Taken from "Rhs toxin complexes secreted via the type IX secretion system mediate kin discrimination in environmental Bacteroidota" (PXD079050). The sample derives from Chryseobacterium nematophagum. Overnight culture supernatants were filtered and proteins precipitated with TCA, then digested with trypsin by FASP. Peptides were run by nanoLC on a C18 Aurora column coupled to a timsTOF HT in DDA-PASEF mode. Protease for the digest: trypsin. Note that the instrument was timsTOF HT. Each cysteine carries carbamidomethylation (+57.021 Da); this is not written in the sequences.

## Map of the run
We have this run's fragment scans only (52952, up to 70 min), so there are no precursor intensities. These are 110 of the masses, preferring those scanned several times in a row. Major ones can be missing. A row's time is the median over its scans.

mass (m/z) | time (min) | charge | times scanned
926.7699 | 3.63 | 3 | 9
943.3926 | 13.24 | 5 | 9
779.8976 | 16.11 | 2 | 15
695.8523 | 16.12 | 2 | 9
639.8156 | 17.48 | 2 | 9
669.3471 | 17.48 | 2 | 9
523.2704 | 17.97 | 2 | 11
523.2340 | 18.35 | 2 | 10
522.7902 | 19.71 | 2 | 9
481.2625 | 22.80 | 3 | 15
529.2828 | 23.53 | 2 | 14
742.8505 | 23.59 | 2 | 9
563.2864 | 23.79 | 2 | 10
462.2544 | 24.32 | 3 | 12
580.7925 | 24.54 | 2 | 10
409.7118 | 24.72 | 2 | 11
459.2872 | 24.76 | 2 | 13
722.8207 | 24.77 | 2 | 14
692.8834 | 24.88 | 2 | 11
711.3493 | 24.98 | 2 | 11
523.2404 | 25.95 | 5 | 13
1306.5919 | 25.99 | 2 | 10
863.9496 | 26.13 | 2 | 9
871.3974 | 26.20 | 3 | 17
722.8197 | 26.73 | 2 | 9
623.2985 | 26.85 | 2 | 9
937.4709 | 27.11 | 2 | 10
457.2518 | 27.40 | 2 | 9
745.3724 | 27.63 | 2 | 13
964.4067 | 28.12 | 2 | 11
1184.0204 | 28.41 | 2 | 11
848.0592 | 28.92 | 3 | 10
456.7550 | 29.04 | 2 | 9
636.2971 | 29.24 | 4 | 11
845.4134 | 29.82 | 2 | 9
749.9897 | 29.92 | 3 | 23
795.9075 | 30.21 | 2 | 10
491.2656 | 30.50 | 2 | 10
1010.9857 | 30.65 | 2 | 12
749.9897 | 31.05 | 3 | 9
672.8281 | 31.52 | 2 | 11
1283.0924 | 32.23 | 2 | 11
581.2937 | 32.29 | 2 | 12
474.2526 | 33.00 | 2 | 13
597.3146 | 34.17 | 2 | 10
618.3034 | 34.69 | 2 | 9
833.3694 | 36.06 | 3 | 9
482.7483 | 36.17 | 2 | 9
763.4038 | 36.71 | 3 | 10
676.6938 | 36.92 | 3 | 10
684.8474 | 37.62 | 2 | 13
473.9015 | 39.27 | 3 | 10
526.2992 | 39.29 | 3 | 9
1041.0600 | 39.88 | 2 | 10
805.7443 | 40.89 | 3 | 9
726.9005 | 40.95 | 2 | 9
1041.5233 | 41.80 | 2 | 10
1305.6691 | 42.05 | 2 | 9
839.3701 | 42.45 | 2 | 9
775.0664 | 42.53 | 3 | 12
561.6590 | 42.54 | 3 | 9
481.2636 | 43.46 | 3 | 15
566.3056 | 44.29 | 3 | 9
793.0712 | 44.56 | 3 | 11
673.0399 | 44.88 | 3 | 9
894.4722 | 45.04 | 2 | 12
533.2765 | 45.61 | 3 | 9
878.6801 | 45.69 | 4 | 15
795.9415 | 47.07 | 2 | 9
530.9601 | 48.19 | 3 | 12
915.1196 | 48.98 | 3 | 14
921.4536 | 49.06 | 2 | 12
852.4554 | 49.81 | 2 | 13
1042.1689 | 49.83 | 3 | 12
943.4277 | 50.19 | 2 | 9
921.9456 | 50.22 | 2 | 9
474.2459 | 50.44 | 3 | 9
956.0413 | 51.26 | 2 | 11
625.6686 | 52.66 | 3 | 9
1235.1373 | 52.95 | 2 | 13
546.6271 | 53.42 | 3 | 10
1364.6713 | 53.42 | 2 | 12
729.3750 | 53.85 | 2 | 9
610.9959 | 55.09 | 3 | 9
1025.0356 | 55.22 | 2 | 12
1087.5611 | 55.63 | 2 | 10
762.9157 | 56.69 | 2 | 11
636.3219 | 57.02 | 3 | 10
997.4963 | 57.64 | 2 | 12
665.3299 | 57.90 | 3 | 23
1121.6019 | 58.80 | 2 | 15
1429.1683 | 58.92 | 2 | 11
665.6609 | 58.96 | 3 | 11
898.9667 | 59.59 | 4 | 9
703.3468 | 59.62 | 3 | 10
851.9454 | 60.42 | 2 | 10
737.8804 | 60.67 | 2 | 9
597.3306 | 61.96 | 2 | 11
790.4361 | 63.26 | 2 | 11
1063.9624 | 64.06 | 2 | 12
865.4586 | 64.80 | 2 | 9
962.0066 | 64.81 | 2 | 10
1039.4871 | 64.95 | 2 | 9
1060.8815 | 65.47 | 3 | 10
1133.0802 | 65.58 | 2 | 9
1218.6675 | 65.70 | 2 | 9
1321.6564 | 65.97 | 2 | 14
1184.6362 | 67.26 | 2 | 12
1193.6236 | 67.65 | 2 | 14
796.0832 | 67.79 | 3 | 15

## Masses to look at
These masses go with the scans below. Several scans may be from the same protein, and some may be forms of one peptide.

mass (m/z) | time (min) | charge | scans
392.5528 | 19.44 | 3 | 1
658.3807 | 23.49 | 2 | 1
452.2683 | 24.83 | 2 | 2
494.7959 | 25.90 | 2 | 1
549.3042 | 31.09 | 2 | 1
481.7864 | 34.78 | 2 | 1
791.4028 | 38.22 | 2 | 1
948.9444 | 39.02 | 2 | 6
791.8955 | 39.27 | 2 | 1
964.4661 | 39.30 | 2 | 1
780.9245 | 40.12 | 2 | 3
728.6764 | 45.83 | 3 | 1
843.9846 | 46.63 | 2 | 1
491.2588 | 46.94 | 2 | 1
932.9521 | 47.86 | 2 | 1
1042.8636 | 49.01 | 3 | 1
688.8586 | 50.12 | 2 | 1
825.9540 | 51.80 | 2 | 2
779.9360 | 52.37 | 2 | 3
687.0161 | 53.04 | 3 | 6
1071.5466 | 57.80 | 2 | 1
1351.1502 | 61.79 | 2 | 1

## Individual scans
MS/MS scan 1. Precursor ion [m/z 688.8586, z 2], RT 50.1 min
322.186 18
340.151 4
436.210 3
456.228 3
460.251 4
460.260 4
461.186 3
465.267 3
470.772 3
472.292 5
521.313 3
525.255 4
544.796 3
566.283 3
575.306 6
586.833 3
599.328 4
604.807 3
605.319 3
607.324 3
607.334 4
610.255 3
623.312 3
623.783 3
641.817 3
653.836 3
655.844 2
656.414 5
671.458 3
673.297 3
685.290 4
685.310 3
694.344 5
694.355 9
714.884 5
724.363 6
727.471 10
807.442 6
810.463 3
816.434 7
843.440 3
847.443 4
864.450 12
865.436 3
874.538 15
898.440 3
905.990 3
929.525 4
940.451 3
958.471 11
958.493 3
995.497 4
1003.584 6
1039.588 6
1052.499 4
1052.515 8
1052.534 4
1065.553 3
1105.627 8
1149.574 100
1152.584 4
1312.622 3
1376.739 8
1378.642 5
What each peak is: y4+ 460.251 | y5+ +F 607.324 | y6+ +S 694.355 | y7+ +I 807.442 | y8+ +G 864.450 | y9+ +M 995.497 | y10+ +G 1052.515 | y11+ +P 1149.574 | y8-NH3+ 847.443 | y11-H2O++ 566.283 | y12-NH3++ 623.312 | internal-PGMGI 456.228
Sequence: NIPGMGISFGLDR
Certainty: 99%
Other contenders: none in contention

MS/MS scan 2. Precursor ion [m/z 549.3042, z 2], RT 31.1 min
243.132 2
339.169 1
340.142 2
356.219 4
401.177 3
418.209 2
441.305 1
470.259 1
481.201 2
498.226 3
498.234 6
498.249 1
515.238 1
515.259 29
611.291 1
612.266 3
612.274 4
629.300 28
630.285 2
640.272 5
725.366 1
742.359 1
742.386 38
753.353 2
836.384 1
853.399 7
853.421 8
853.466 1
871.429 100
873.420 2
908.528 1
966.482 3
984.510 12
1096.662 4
What each peak is: y3+ +NER 418.209 | y4+ +P 515.259 | y5+ +N 629.300 | y6+ +L 742.386 | y7+ +E 871.429 | y8+ +I 984.510 | b3+ +IIE 356.219 | y3-NH3+ 401.177 | y4-NH3+ 498.234 | y5-H2O+ 611.291 | y5-NH3+ 612.274 | y6-NH3+ 725.366 | y7-H2O+ 853.421 | internal-IELN 470.259
Sequence: IIELNPNER
Certainty: 99%
Other contenders: none in contention

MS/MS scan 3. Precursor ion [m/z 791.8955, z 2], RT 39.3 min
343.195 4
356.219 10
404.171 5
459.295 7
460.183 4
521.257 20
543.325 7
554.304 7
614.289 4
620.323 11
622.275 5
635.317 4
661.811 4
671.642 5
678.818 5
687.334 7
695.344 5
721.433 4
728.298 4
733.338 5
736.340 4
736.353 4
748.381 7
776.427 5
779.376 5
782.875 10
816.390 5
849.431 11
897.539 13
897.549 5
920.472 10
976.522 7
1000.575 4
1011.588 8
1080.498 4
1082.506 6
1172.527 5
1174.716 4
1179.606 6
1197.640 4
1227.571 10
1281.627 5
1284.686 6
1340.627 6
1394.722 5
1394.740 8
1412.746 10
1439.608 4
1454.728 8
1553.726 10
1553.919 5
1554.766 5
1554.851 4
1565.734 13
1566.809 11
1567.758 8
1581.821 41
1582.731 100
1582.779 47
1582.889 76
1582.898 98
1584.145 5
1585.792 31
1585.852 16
What each peak is: no assignments
Sequence: no confident match

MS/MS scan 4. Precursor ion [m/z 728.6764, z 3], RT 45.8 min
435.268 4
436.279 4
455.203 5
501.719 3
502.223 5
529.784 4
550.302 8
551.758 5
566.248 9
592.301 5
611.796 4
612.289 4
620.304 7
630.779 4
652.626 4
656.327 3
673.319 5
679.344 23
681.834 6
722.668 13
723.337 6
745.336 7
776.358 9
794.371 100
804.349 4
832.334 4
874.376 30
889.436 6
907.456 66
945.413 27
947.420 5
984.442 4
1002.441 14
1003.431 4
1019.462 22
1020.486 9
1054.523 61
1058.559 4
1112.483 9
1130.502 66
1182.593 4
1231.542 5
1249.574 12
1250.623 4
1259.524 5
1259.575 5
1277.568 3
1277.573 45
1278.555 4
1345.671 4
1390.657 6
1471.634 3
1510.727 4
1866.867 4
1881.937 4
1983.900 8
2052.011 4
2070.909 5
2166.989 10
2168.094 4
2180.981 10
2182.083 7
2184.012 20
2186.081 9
What each peak is: y3+ +FLR 435.268 | y4+ +D 550.302 | y5+ +E 679.344 | y6+ +D 794.371 | y7+ +I 907.456 | y8+ +F 1054.523 | y9+ +Q 1182.593 | y10++ +G 620.304 | y17+ 1983.900 | y18+ +S 2070.909 | b7+ 745.336 | b8+ +E 874.376 | b9+ +A 945.413 | b10+ +G 1002.441 | b10++ 501.719 | b11+ +Q 1130.502 | b12+ +F 1277.568 | b13+ +I 1390.657 | y6-H2O+ 776.358 | y7-H2O+ 889.436 | y10-NH3++ 611.796 | b6-H2O+ 612.289 | b10-H2O+ 984.442 | b11-H2O+ 1112.483 | b12-H2O+ 1259.575 | b12-NH3++ 630.779 | a12+ 1249.574 | precursor-H2O+++ 722.668 | precursor+ 2184.012
Sequence: LSEKGDDEAGQFIDEDFLR
Certainty: 99%
Other contenders: none in contention

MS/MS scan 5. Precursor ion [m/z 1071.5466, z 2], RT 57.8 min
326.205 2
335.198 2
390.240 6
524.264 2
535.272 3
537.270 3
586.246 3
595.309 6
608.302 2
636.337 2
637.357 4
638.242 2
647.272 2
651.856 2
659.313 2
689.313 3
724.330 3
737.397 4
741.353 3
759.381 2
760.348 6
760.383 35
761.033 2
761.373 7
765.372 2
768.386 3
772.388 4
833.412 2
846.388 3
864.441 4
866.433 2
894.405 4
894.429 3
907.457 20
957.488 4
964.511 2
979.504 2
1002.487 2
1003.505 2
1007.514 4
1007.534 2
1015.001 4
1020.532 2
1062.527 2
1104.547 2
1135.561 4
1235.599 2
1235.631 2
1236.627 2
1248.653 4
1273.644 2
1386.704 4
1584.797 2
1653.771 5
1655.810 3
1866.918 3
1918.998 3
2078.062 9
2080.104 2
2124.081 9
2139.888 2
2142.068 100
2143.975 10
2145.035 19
What each peak is: y3+ +TSK 335.198 | y5+ +EA 535.272 | y7+ +PQ 760.383 | y8+ +F 907.457 | y9+ +L 1020.532 | y10+ +D 1135.561 | y11+ +L 1248.653 | y14+ +M[Oxidation]EE 1653.771 | y17++ +YLV 1015.001 | b3+ +IYL 390.240 | b5+ +VM[Oxidation] 636.337 | b6+ +E 765.372 | b7+ +E 894.429 | b8+ +L 1007.514 | b10+ +DL 1235.631 | y9-NH3+ 1003.505 | b9-H2O+ 1104.547 | a6+ 737.397 | a7+ 866.433 | precursor-H2O++ 1062.527 | precursor+ 2142.068 | b10+ 13C 1236.627
Sequence: IYLVM[Oxidation]EELDLFPQEATSK
Certainty: 99%
Other contenders: none in contention

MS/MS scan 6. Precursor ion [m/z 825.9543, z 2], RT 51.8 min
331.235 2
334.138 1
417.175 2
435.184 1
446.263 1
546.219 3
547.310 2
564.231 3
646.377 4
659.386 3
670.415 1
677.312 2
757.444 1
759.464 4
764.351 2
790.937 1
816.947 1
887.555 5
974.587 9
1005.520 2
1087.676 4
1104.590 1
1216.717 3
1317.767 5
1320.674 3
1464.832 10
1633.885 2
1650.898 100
What each peak is: no assignments
Sequence: no confident match

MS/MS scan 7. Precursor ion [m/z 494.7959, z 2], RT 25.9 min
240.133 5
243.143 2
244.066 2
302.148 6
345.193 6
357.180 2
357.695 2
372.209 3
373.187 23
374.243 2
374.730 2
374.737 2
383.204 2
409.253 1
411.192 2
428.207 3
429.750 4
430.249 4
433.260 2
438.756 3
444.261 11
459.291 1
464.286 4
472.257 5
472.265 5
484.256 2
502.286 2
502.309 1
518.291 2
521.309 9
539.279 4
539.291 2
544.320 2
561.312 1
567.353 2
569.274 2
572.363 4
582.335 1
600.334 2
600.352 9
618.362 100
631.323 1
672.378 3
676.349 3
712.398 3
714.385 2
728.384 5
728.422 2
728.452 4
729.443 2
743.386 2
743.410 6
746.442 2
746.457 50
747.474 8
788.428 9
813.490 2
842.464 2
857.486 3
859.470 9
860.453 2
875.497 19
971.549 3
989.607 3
What each peak is: y4+ 464.286 | y5+ +G 521.309 | y6+ +P 618.362 | y7+ +K 746.457 | y8+ +E 875.497 | b6+ 672.378 | b7+ +A 743.410 | b7++ 372.209 | y8-H2O+ 857.486 | internal-PGF 302.148 | internal-PGFA 373.187 | internal-KPGF 430.249 | internal-PGFAV 472.257
Sequence: LEKPGFAVK
Certainty: 99%
Other contenders: none in contention

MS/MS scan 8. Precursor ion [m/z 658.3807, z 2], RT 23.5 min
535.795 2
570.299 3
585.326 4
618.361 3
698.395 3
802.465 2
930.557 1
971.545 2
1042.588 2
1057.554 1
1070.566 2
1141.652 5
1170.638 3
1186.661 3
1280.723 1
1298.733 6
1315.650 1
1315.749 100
Compared with scan 7, this peptide measures about 327.17 Da heavier. Recurring here: that scan's y6+. Shifted by that mass, divided by the ion's charge: scan 7's b7+ to 1070.566 (b10+ here), b7++ to 535.795 (b10++ here).
What each peak is: y6+ 618.361 | b5+ 570.299 | b6+ +K 698.395 | b10+ 1070.566 | b10++ 535.795 | b11++ +V 585.326 | precursor+ 1315.749
Sequence: GNRLEKPGFAVK
Certainty: 90%
Other contenders: none in contention

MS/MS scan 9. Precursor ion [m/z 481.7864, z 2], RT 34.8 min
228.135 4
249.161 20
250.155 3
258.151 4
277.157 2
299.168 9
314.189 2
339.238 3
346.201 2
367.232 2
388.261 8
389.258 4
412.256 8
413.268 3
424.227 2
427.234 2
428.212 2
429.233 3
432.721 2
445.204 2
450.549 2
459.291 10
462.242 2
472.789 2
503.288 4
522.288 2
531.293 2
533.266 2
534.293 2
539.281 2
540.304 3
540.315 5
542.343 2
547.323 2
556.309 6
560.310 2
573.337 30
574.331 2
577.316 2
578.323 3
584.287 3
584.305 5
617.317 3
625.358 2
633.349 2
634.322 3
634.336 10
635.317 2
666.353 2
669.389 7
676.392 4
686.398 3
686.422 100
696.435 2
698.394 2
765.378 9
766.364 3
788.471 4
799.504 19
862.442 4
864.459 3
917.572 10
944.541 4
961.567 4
What each peak is: y3+ +LQK 388.261 | y4+ +A 459.291 | y5+ +N 573.337 | y6+ +I 686.422 | y7+ +I 799.504 | b2+ +YI 277.157 | y5-NH3+ 556.309 | y6-NH3+ 669.389 | a2+ 249.161 | precursor-H2O++ 472.789 | internal-IN 228.135 | internal-IINA 412.256 | internal-NALQ 427.234
Sequence: YIINALQK
Certainty: 99%
Other contenders: none in contention

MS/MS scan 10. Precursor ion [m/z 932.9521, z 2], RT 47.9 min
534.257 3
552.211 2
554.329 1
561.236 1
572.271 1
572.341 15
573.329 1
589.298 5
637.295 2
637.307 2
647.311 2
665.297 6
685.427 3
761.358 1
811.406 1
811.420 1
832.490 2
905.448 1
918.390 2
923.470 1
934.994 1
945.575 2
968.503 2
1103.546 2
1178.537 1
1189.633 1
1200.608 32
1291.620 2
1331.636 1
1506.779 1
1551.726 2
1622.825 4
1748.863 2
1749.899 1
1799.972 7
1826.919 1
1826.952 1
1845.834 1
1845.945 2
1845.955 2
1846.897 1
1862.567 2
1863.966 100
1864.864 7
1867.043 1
What each peak is: y9+ 905.448 | y11+ +PT 1103.546 | y12+ +P 1200.608 | y13+ +M 1331.636 | y15+ +YG 1551.726 | b5+ 534.257 | b6+ +M 665.297
Sequence: ALEYGMPPTSGLGIGMDR
Certainty: 90%
Other contenders: none in contention

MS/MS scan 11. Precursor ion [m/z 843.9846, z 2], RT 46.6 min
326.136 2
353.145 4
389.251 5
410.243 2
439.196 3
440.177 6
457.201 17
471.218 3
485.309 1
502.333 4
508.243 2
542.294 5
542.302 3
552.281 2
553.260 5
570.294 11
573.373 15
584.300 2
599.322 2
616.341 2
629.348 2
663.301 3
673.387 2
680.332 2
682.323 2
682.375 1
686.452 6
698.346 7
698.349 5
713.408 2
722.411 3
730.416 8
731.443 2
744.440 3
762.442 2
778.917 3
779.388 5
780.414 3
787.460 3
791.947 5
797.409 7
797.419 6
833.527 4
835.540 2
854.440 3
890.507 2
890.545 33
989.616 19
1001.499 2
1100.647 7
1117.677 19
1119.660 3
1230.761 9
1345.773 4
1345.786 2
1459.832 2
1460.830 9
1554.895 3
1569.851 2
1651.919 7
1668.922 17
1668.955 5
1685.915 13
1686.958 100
What each peak is: y3+ +NKK 389.251 | y4+ +L 502.333 | y5+ +A 573.373 | y6+ +I 686.452 | y7+ +F 833.527 | y8+ +G 890.545 | y9+ +V 989.616 | y10+ +Q 1117.677 | y11+ +I 1230.761 | y12+ +D 1345.786 | y12++ 673.387 | y13+ +N 1459.832 | y13++ 730.416 | b4+ 457.201 | b5+ +I 570.294 | b6+ +Q 698.346 | b7+ +V 797.419 | b8+ +G 854.440 | b9+ +F 1001.499 | y4-NH3+ 485.309 | y10-NH3+ 1100.647 | y14-H2O+ 1554.895 | b4-H2O+ 439.196 | b4-NH3+ 440.177 | b5-H2O+ 552.281 | b5-NH3+ 553.260 | b6-H2O+ 680.332 | a5+ 542.294 | precursor+ 1686.958 | internal-NDIQ 471.218
Sequence: NLNDIQVGFIALNKK
Certainty: 99%
Other contenders: none in contention

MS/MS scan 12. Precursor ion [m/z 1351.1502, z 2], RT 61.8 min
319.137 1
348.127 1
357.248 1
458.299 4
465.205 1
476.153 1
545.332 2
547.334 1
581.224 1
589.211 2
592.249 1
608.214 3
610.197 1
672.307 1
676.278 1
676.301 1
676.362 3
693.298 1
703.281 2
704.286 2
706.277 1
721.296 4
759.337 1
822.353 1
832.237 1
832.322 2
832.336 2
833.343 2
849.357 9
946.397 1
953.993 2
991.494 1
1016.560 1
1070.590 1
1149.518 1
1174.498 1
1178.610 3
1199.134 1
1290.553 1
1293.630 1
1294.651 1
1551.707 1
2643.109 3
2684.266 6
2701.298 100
What each peak is: y4+ 458.299 | y5+ +S 545.332 | y6+ +M 676.362 | y10+ 1178.610 | y11+ +D 1293.630 | b5+ 608.214 | b6+ +I 721.296 | b7+ +Q 849.357 | b8+ +P 946.397 | b6-H2O+ 703.281 | b7-NH3+ 832.336 | a6+ 693.298 | precursor+ 2701.298
Sequence: CEGNFIQPTFITDYPIEMSPLTK
Certainty: 90%
Other contenders: none in contention

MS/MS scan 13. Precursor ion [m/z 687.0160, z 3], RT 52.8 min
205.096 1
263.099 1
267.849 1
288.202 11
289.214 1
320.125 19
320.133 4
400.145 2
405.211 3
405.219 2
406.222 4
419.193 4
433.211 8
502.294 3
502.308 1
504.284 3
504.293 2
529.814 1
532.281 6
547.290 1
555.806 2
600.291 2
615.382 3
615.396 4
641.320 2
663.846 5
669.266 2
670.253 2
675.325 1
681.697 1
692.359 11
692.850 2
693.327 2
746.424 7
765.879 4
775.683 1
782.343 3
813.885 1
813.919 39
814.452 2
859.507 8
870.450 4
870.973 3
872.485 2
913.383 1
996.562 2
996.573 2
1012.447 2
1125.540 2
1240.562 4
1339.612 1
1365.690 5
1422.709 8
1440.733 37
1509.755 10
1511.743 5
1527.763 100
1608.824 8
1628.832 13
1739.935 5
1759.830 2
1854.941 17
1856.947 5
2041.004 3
What each peak is: y2+ +LR 288.202 | y4+ +VD 502.294 | y5+ +L 615.382 | y6+ +M 746.424 | y7+ +L 859.507 | y8+ +H 996.562 | y9++ +N 555.806 | y11++ +TD 663.846 | y12++ +G 692.359 | y13+ +G 1440.733 | y14+ +S 1527.763 | y15++ +V 813.919 | y16+ +I 1739.935 | y16++ 870.450 | y17+ +D 1854.941 | b2+ +GF 205.096 | b3+ +D 320.125 | b4+ +I 433.211 | b5+ +V 532.281 | y9-NH3++ 547.290 | y12-H2O+ 1365.690 | y13-H2O+ 1422.709 | y14-H2O+ 1509.755 | y15-H2O+ 1608.824 | a4+ 405.211 | a5+ 504.284
Sequence: GFDIVSGGTDNHLMLVDLR
Certainty: 99%
Other contenders: none in contention

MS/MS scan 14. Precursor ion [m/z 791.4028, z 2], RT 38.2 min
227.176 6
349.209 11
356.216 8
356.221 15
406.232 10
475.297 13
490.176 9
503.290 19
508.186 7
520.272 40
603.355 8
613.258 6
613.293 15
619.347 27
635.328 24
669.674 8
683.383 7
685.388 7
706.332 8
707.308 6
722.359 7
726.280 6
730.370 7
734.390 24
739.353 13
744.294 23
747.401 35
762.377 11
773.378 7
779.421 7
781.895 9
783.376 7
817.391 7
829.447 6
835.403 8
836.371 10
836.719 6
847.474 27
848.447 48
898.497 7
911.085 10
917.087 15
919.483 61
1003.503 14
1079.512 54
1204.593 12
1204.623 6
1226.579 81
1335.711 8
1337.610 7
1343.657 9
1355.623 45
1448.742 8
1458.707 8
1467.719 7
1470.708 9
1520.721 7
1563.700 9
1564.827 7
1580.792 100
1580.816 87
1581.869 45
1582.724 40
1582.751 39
What each peak is: y3+ +TTK 349.209 | y4+ +G 406.232 | y5+ +N 520.272 | y6+ +V 619.347 | y7+ +Q 747.401 | y8+ +T 848.447 | y9+ +A 919.483 | y10+ +C 1079.512 | y11+ +F 1226.579 | y12+ +E 1355.623 | b2+ +LL 227.176 | b3+ +E 356.216 | b4+ +F 503.290 | b7+ +CAT 835.403 | y7-NH3+ 730.370 | y12-H2O+ 1337.610 | b7-H2O+ 817.391 | internal-EFCA 508.186
Sequence: LLEFCATQVNGTTK
Certainty: 99%
Other contenders: none in contention

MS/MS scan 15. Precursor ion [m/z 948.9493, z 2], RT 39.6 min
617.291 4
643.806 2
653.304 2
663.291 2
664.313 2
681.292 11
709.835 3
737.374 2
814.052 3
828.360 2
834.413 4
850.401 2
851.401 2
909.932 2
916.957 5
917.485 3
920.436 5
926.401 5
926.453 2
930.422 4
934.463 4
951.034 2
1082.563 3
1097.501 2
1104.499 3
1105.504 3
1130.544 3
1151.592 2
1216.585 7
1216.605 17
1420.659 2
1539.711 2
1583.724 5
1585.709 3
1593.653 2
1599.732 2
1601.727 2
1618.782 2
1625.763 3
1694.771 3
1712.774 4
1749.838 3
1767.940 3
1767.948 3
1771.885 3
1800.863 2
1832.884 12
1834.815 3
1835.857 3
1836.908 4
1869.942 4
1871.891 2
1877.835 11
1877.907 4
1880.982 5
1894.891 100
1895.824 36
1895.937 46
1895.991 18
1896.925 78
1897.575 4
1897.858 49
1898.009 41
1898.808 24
What each peak is: y6+ 664.313 | y8+ +GL 834.413 | y12+ 1216.605 | y14+ +GM[Oxidation] 1420.659 | y15+ +Y 1583.724 | y16+ +E 1712.774 | b6+ 681.292 | y16-H2O+ 1694.771 | b6-CH4SO+ 617.291 | b6-H2O+ 663.291
Sequence: ALEYGM[Oxidation]PPTSGLGIGM[Oxidation]DR
Certainty: 90%
Other contenders: none in contention

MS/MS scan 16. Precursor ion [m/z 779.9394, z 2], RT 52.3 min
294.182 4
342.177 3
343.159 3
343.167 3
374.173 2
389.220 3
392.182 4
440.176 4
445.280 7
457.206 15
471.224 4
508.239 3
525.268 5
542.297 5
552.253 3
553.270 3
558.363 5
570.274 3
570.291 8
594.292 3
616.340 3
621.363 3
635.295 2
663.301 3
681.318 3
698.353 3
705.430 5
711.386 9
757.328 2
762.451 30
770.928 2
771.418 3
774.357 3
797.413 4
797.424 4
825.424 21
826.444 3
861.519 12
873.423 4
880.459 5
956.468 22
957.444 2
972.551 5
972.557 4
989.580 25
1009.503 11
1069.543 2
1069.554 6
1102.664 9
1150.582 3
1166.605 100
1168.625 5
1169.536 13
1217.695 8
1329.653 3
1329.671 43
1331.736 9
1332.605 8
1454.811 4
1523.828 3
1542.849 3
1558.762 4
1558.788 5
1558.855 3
Against scan 11, the neutral mass is about 128.09 Da lighter. Recurring here: scan 11's b4+, b5+, b6+ and b7+. Shifted by that mass: that scan's y5+ to 445.280 (y4+ here), y6+ to 558.363 (y5+ here), y7+ to 705.430 (y6+ here), y8+ to 762.451 (y7+ here), y9+ to 861.519 (y8+ here).
What each peak is: y4+ 445.280 | y5+ +I 558.363 | y6+ +F 705.430 | y7+ +G 762.451 | y8+ +V 861.519 | y9+ +Q 989.580 | y10+ +I 1102.664 | y11+ +D 1217.695 | y12+ +N 1331.736 | b3+ +NLN 342.177 | b4+ +D 457.206 | b5+ +I 570.291 | b6+ +Q 698.353 | b7+ +V 797.413 | y9-NH3+ 972.551 | b4-NH3+ 440.176 | b5-NH3+ 553.270 | b6-NH3+ 681.318 | a5+ 542.297 | precursor-H2O++ 770.928 | precursor-NH3++ 771.418 | precursor+ 1558.855 | internal-GFIA 389.220 | internal-NDIQ 471.224
Sequence: NLNDIQVGFIALNK
Certainty: 99%
Other contenders: none in contention
Further peaks fit a co-eluting peptide: EVYPIMNGNFVFK (2+, m/z 779.40): y2+ 294.182 | b3+ 392.182 | y6+ 711.386 | y7+ 825.424 | y8+ 956.468 | y9+ 1069.554 | y10+ 1166.605 | y11+ 1329.671

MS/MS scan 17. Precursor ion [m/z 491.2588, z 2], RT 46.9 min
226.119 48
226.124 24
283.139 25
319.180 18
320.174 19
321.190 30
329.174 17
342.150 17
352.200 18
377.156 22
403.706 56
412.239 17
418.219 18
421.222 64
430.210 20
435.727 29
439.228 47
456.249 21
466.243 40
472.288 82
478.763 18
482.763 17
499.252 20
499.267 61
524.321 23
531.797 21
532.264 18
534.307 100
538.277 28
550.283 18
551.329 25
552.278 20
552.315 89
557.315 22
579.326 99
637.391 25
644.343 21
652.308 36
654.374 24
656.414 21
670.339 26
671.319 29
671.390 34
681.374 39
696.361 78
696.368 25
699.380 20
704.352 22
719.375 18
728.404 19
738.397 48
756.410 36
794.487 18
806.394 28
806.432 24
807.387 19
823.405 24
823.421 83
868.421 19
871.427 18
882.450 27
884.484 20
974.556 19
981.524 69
What each peak is: no assignments
Sequence: none found

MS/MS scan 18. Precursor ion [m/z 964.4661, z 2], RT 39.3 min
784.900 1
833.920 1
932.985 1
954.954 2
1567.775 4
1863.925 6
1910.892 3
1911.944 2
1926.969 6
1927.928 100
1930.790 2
What each peak is: y14+ 1567.775 | y15++ +V 833.920 | precursor+ 1927.928
Sequence: NM[Oxidation]VPFDDKSPFTTSGIR
Certainty: 60%
Other contenders: none in contention

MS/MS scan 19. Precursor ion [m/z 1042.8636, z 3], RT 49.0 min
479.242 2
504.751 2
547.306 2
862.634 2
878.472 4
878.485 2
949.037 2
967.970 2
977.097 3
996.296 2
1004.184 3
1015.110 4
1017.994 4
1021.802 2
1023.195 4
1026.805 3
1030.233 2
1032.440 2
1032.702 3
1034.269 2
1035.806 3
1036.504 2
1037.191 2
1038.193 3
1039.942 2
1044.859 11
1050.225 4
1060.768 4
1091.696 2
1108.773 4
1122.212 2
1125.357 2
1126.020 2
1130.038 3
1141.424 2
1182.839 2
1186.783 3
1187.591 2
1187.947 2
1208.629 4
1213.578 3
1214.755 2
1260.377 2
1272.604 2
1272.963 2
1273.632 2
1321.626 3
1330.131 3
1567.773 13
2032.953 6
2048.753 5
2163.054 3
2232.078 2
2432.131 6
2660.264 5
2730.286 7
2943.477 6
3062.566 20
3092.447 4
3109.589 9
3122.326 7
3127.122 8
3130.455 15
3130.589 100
What each peak is: y8+ 878.472 | y10++ +KS 547.306 | y11+ +D 1208.629 | y14+ +PFD 1567.773 | y22++ 1272.604 | y23++ +D 1330.131 | y24+ +A 2730.286 | y23-NH3++ 1321.626 | b20-NH3+ 2232.078 | precursor-NH3+++ 1037.191
Sequence: ALVLADITCNKNM[Oxidation]VPFDDKSPFTTSGIR
Certainty: 90%
Other contenders: none in contention

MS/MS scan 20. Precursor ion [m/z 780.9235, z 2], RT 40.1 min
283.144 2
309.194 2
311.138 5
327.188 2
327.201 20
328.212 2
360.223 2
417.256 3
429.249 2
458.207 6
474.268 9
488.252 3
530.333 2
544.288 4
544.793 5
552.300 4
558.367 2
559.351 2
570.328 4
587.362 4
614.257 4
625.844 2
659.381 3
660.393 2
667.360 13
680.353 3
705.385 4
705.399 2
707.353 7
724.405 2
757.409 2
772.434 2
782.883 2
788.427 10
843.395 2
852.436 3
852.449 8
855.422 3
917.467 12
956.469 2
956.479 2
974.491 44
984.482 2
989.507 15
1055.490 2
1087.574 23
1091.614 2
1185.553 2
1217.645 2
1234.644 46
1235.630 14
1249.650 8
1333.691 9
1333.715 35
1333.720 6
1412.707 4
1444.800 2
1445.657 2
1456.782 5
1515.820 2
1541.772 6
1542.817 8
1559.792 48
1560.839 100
What each peak is: y3+ +KNR 417.256 | y4+ +I 530.333 | y5+ +E 659.381 | y6+ +E 788.427 | y7+ +E 917.467 | y8+ +G 974.491 | y9+ +L 1087.574 | y9++ 544.288 | y10+ +F 1234.644 | y11+ +V 1333.715 | y11++ 667.360 | b3+ +NIV 327.201 | b4+ +F 474.268 | b5+ +L 587.362 | y8-H2O+ 956.479 | b3-H2O+ 309.194 | b5-NH3+ 570.328 | precursor+ 1560.839
Sequence: NIVFLGEEEIKNR
Certainty: 99%
Other contenders: none in contention

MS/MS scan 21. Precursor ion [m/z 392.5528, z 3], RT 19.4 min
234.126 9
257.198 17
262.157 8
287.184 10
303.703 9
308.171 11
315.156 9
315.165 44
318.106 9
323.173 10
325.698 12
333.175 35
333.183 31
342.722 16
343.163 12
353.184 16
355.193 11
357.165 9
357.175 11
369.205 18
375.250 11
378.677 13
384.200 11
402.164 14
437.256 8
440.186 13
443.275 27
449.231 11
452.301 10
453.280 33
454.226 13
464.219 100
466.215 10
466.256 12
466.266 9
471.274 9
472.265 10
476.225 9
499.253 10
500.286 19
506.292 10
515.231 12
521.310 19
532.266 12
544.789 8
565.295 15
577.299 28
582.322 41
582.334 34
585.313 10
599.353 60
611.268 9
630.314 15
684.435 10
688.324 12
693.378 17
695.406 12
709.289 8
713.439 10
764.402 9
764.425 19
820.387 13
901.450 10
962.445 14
What each peak is: y3+ +EGK 333.175 | y4+ +M 464.219 | y5+ +L 577.299 | y7+ +NE 820.387 | b2+ +KK 257.198 | b5+ +VNE 599.353 | y3-H2O+ 315.165 | y8-H2O+ 901.450 | b4-H2O+ 452.301 | b4-NH3+ 453.280 | b5-NH3+ 582.322 | b6-NH3+ 695.406 | internal-VNE 343.163 | internal-NEL 357.175
Sequence: KKVNELMEGK
Certainty: 99%
Other contenders: none in contention

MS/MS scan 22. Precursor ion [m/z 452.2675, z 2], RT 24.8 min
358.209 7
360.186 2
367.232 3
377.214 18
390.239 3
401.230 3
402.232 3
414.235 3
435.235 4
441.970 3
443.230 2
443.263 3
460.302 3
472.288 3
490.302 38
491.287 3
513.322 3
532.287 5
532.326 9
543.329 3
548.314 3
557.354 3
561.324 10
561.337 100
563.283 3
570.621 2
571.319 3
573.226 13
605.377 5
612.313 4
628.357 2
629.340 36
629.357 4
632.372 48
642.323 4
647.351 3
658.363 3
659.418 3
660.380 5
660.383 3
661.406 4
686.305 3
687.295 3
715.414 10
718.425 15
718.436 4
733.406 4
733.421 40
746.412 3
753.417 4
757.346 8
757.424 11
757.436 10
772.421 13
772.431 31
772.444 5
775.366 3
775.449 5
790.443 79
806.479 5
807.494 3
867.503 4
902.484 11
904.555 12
What each peak is: y3+ +TTR 377.214 | y4+ +I 490.302 | y5+ +A 561.337 | y6+ +A 632.372 | y7+ +T 733.421 | y8+ +G 790.443 | b5+ 414.235 | y3-NH3+ 360.186 | y4-H2O+ 472.288 | y5-H2O+ 543.329 | y7-H2O+ 715.414 | y7-H2O++ 358.209 | y8-H2O+ 772.431 | precursor-H2O++ 443.263
Sequence: LGTAAITTR
Certainty: 99%
Other contenders: none in contention

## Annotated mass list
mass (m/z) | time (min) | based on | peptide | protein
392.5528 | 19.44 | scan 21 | KKVNELMEGK | glyA
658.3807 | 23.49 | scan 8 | GNRLEKPGFAVK | Glycosylasparaginase (A0A3M7LC66)
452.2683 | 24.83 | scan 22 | LGTAAITTR | glyA
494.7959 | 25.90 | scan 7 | LEKPGFAVK | Glycosylasparaginase (A0A3M7LC66)
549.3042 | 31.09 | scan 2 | IIELNPNER | Glycosylasparaginase (A0A3M7LC66)
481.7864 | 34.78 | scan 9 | YIINALQK | hisS
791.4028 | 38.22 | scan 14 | LLEFCATQVNGTTK | lysS
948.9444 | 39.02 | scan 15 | ALEYGM[Oxidation]PPTSGLGIGM[Oxidation]DR | lysS
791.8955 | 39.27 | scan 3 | unknown | -
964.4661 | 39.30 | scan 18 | NM[Oxidation]VPFDDKSPFTTSGIR (uncertain) | glyA, if the peptide is right
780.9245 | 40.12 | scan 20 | NIVFLGEEEIKNR | hisS
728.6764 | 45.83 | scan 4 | LSEKGDDEAGQFIDEDFLR | lysS
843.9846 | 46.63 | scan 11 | NLNDIQVGFIALNKK | Glycosylasparaginase (A0A3M7LC66)
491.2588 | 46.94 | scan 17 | unknown | -
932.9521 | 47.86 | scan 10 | ALEYGMPPTSGLGIGMDR | lysS
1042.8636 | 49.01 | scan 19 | ALVLADITCNKNM[Oxidation]VPFDDKSPFTTSGIR | glyA
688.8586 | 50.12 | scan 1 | NIPGMGISFGLDR | hisS
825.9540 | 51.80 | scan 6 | unknown | -
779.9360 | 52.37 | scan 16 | NLNDIQVGFIALNK | Glycosylasparaginase (A0A3M7LC66)
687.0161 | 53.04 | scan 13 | GFDIVSGGTDNHLMLVDLR | glyA
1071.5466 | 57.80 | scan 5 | IYLVM[Oxidation]EELDLFPQEATSK | hisS
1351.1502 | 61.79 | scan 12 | CEGNFIQPTFITDYPIEMSPLTK | lysS

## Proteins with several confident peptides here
- Scans 1, 5, 9 and 20: 4 peptides of Histidine--tRNA ligase (hisS, A0A3M7L827). These scans cover residues 22-29, 332-362 and 416-428 of its 450 residues.
- Scans 2, 7, 8, 11 and 16: 5 peptides of Glycosylasparaginase (D1632_13275, A0A3M7LC66). These scans cover residues 77-85, 285-299 and 320-331 of its 331 residues.
- Scans 4, 10, 12, 14 and 15: 4 peptides of Lysine--tRNA ligase (lysS, A0A3M7L707). These scans cover residues 291-304, 372-394 and 438-474 of its 566 residues.
- Scans 13, 19, 21 and 22: 4 peptides of Serine hydroxymethyltransferase (glyA, A0A3M7LB75). These scans cover residues 309-327, 339-375 and 407-416 of its 421 residues. Scan 18 may belong here too.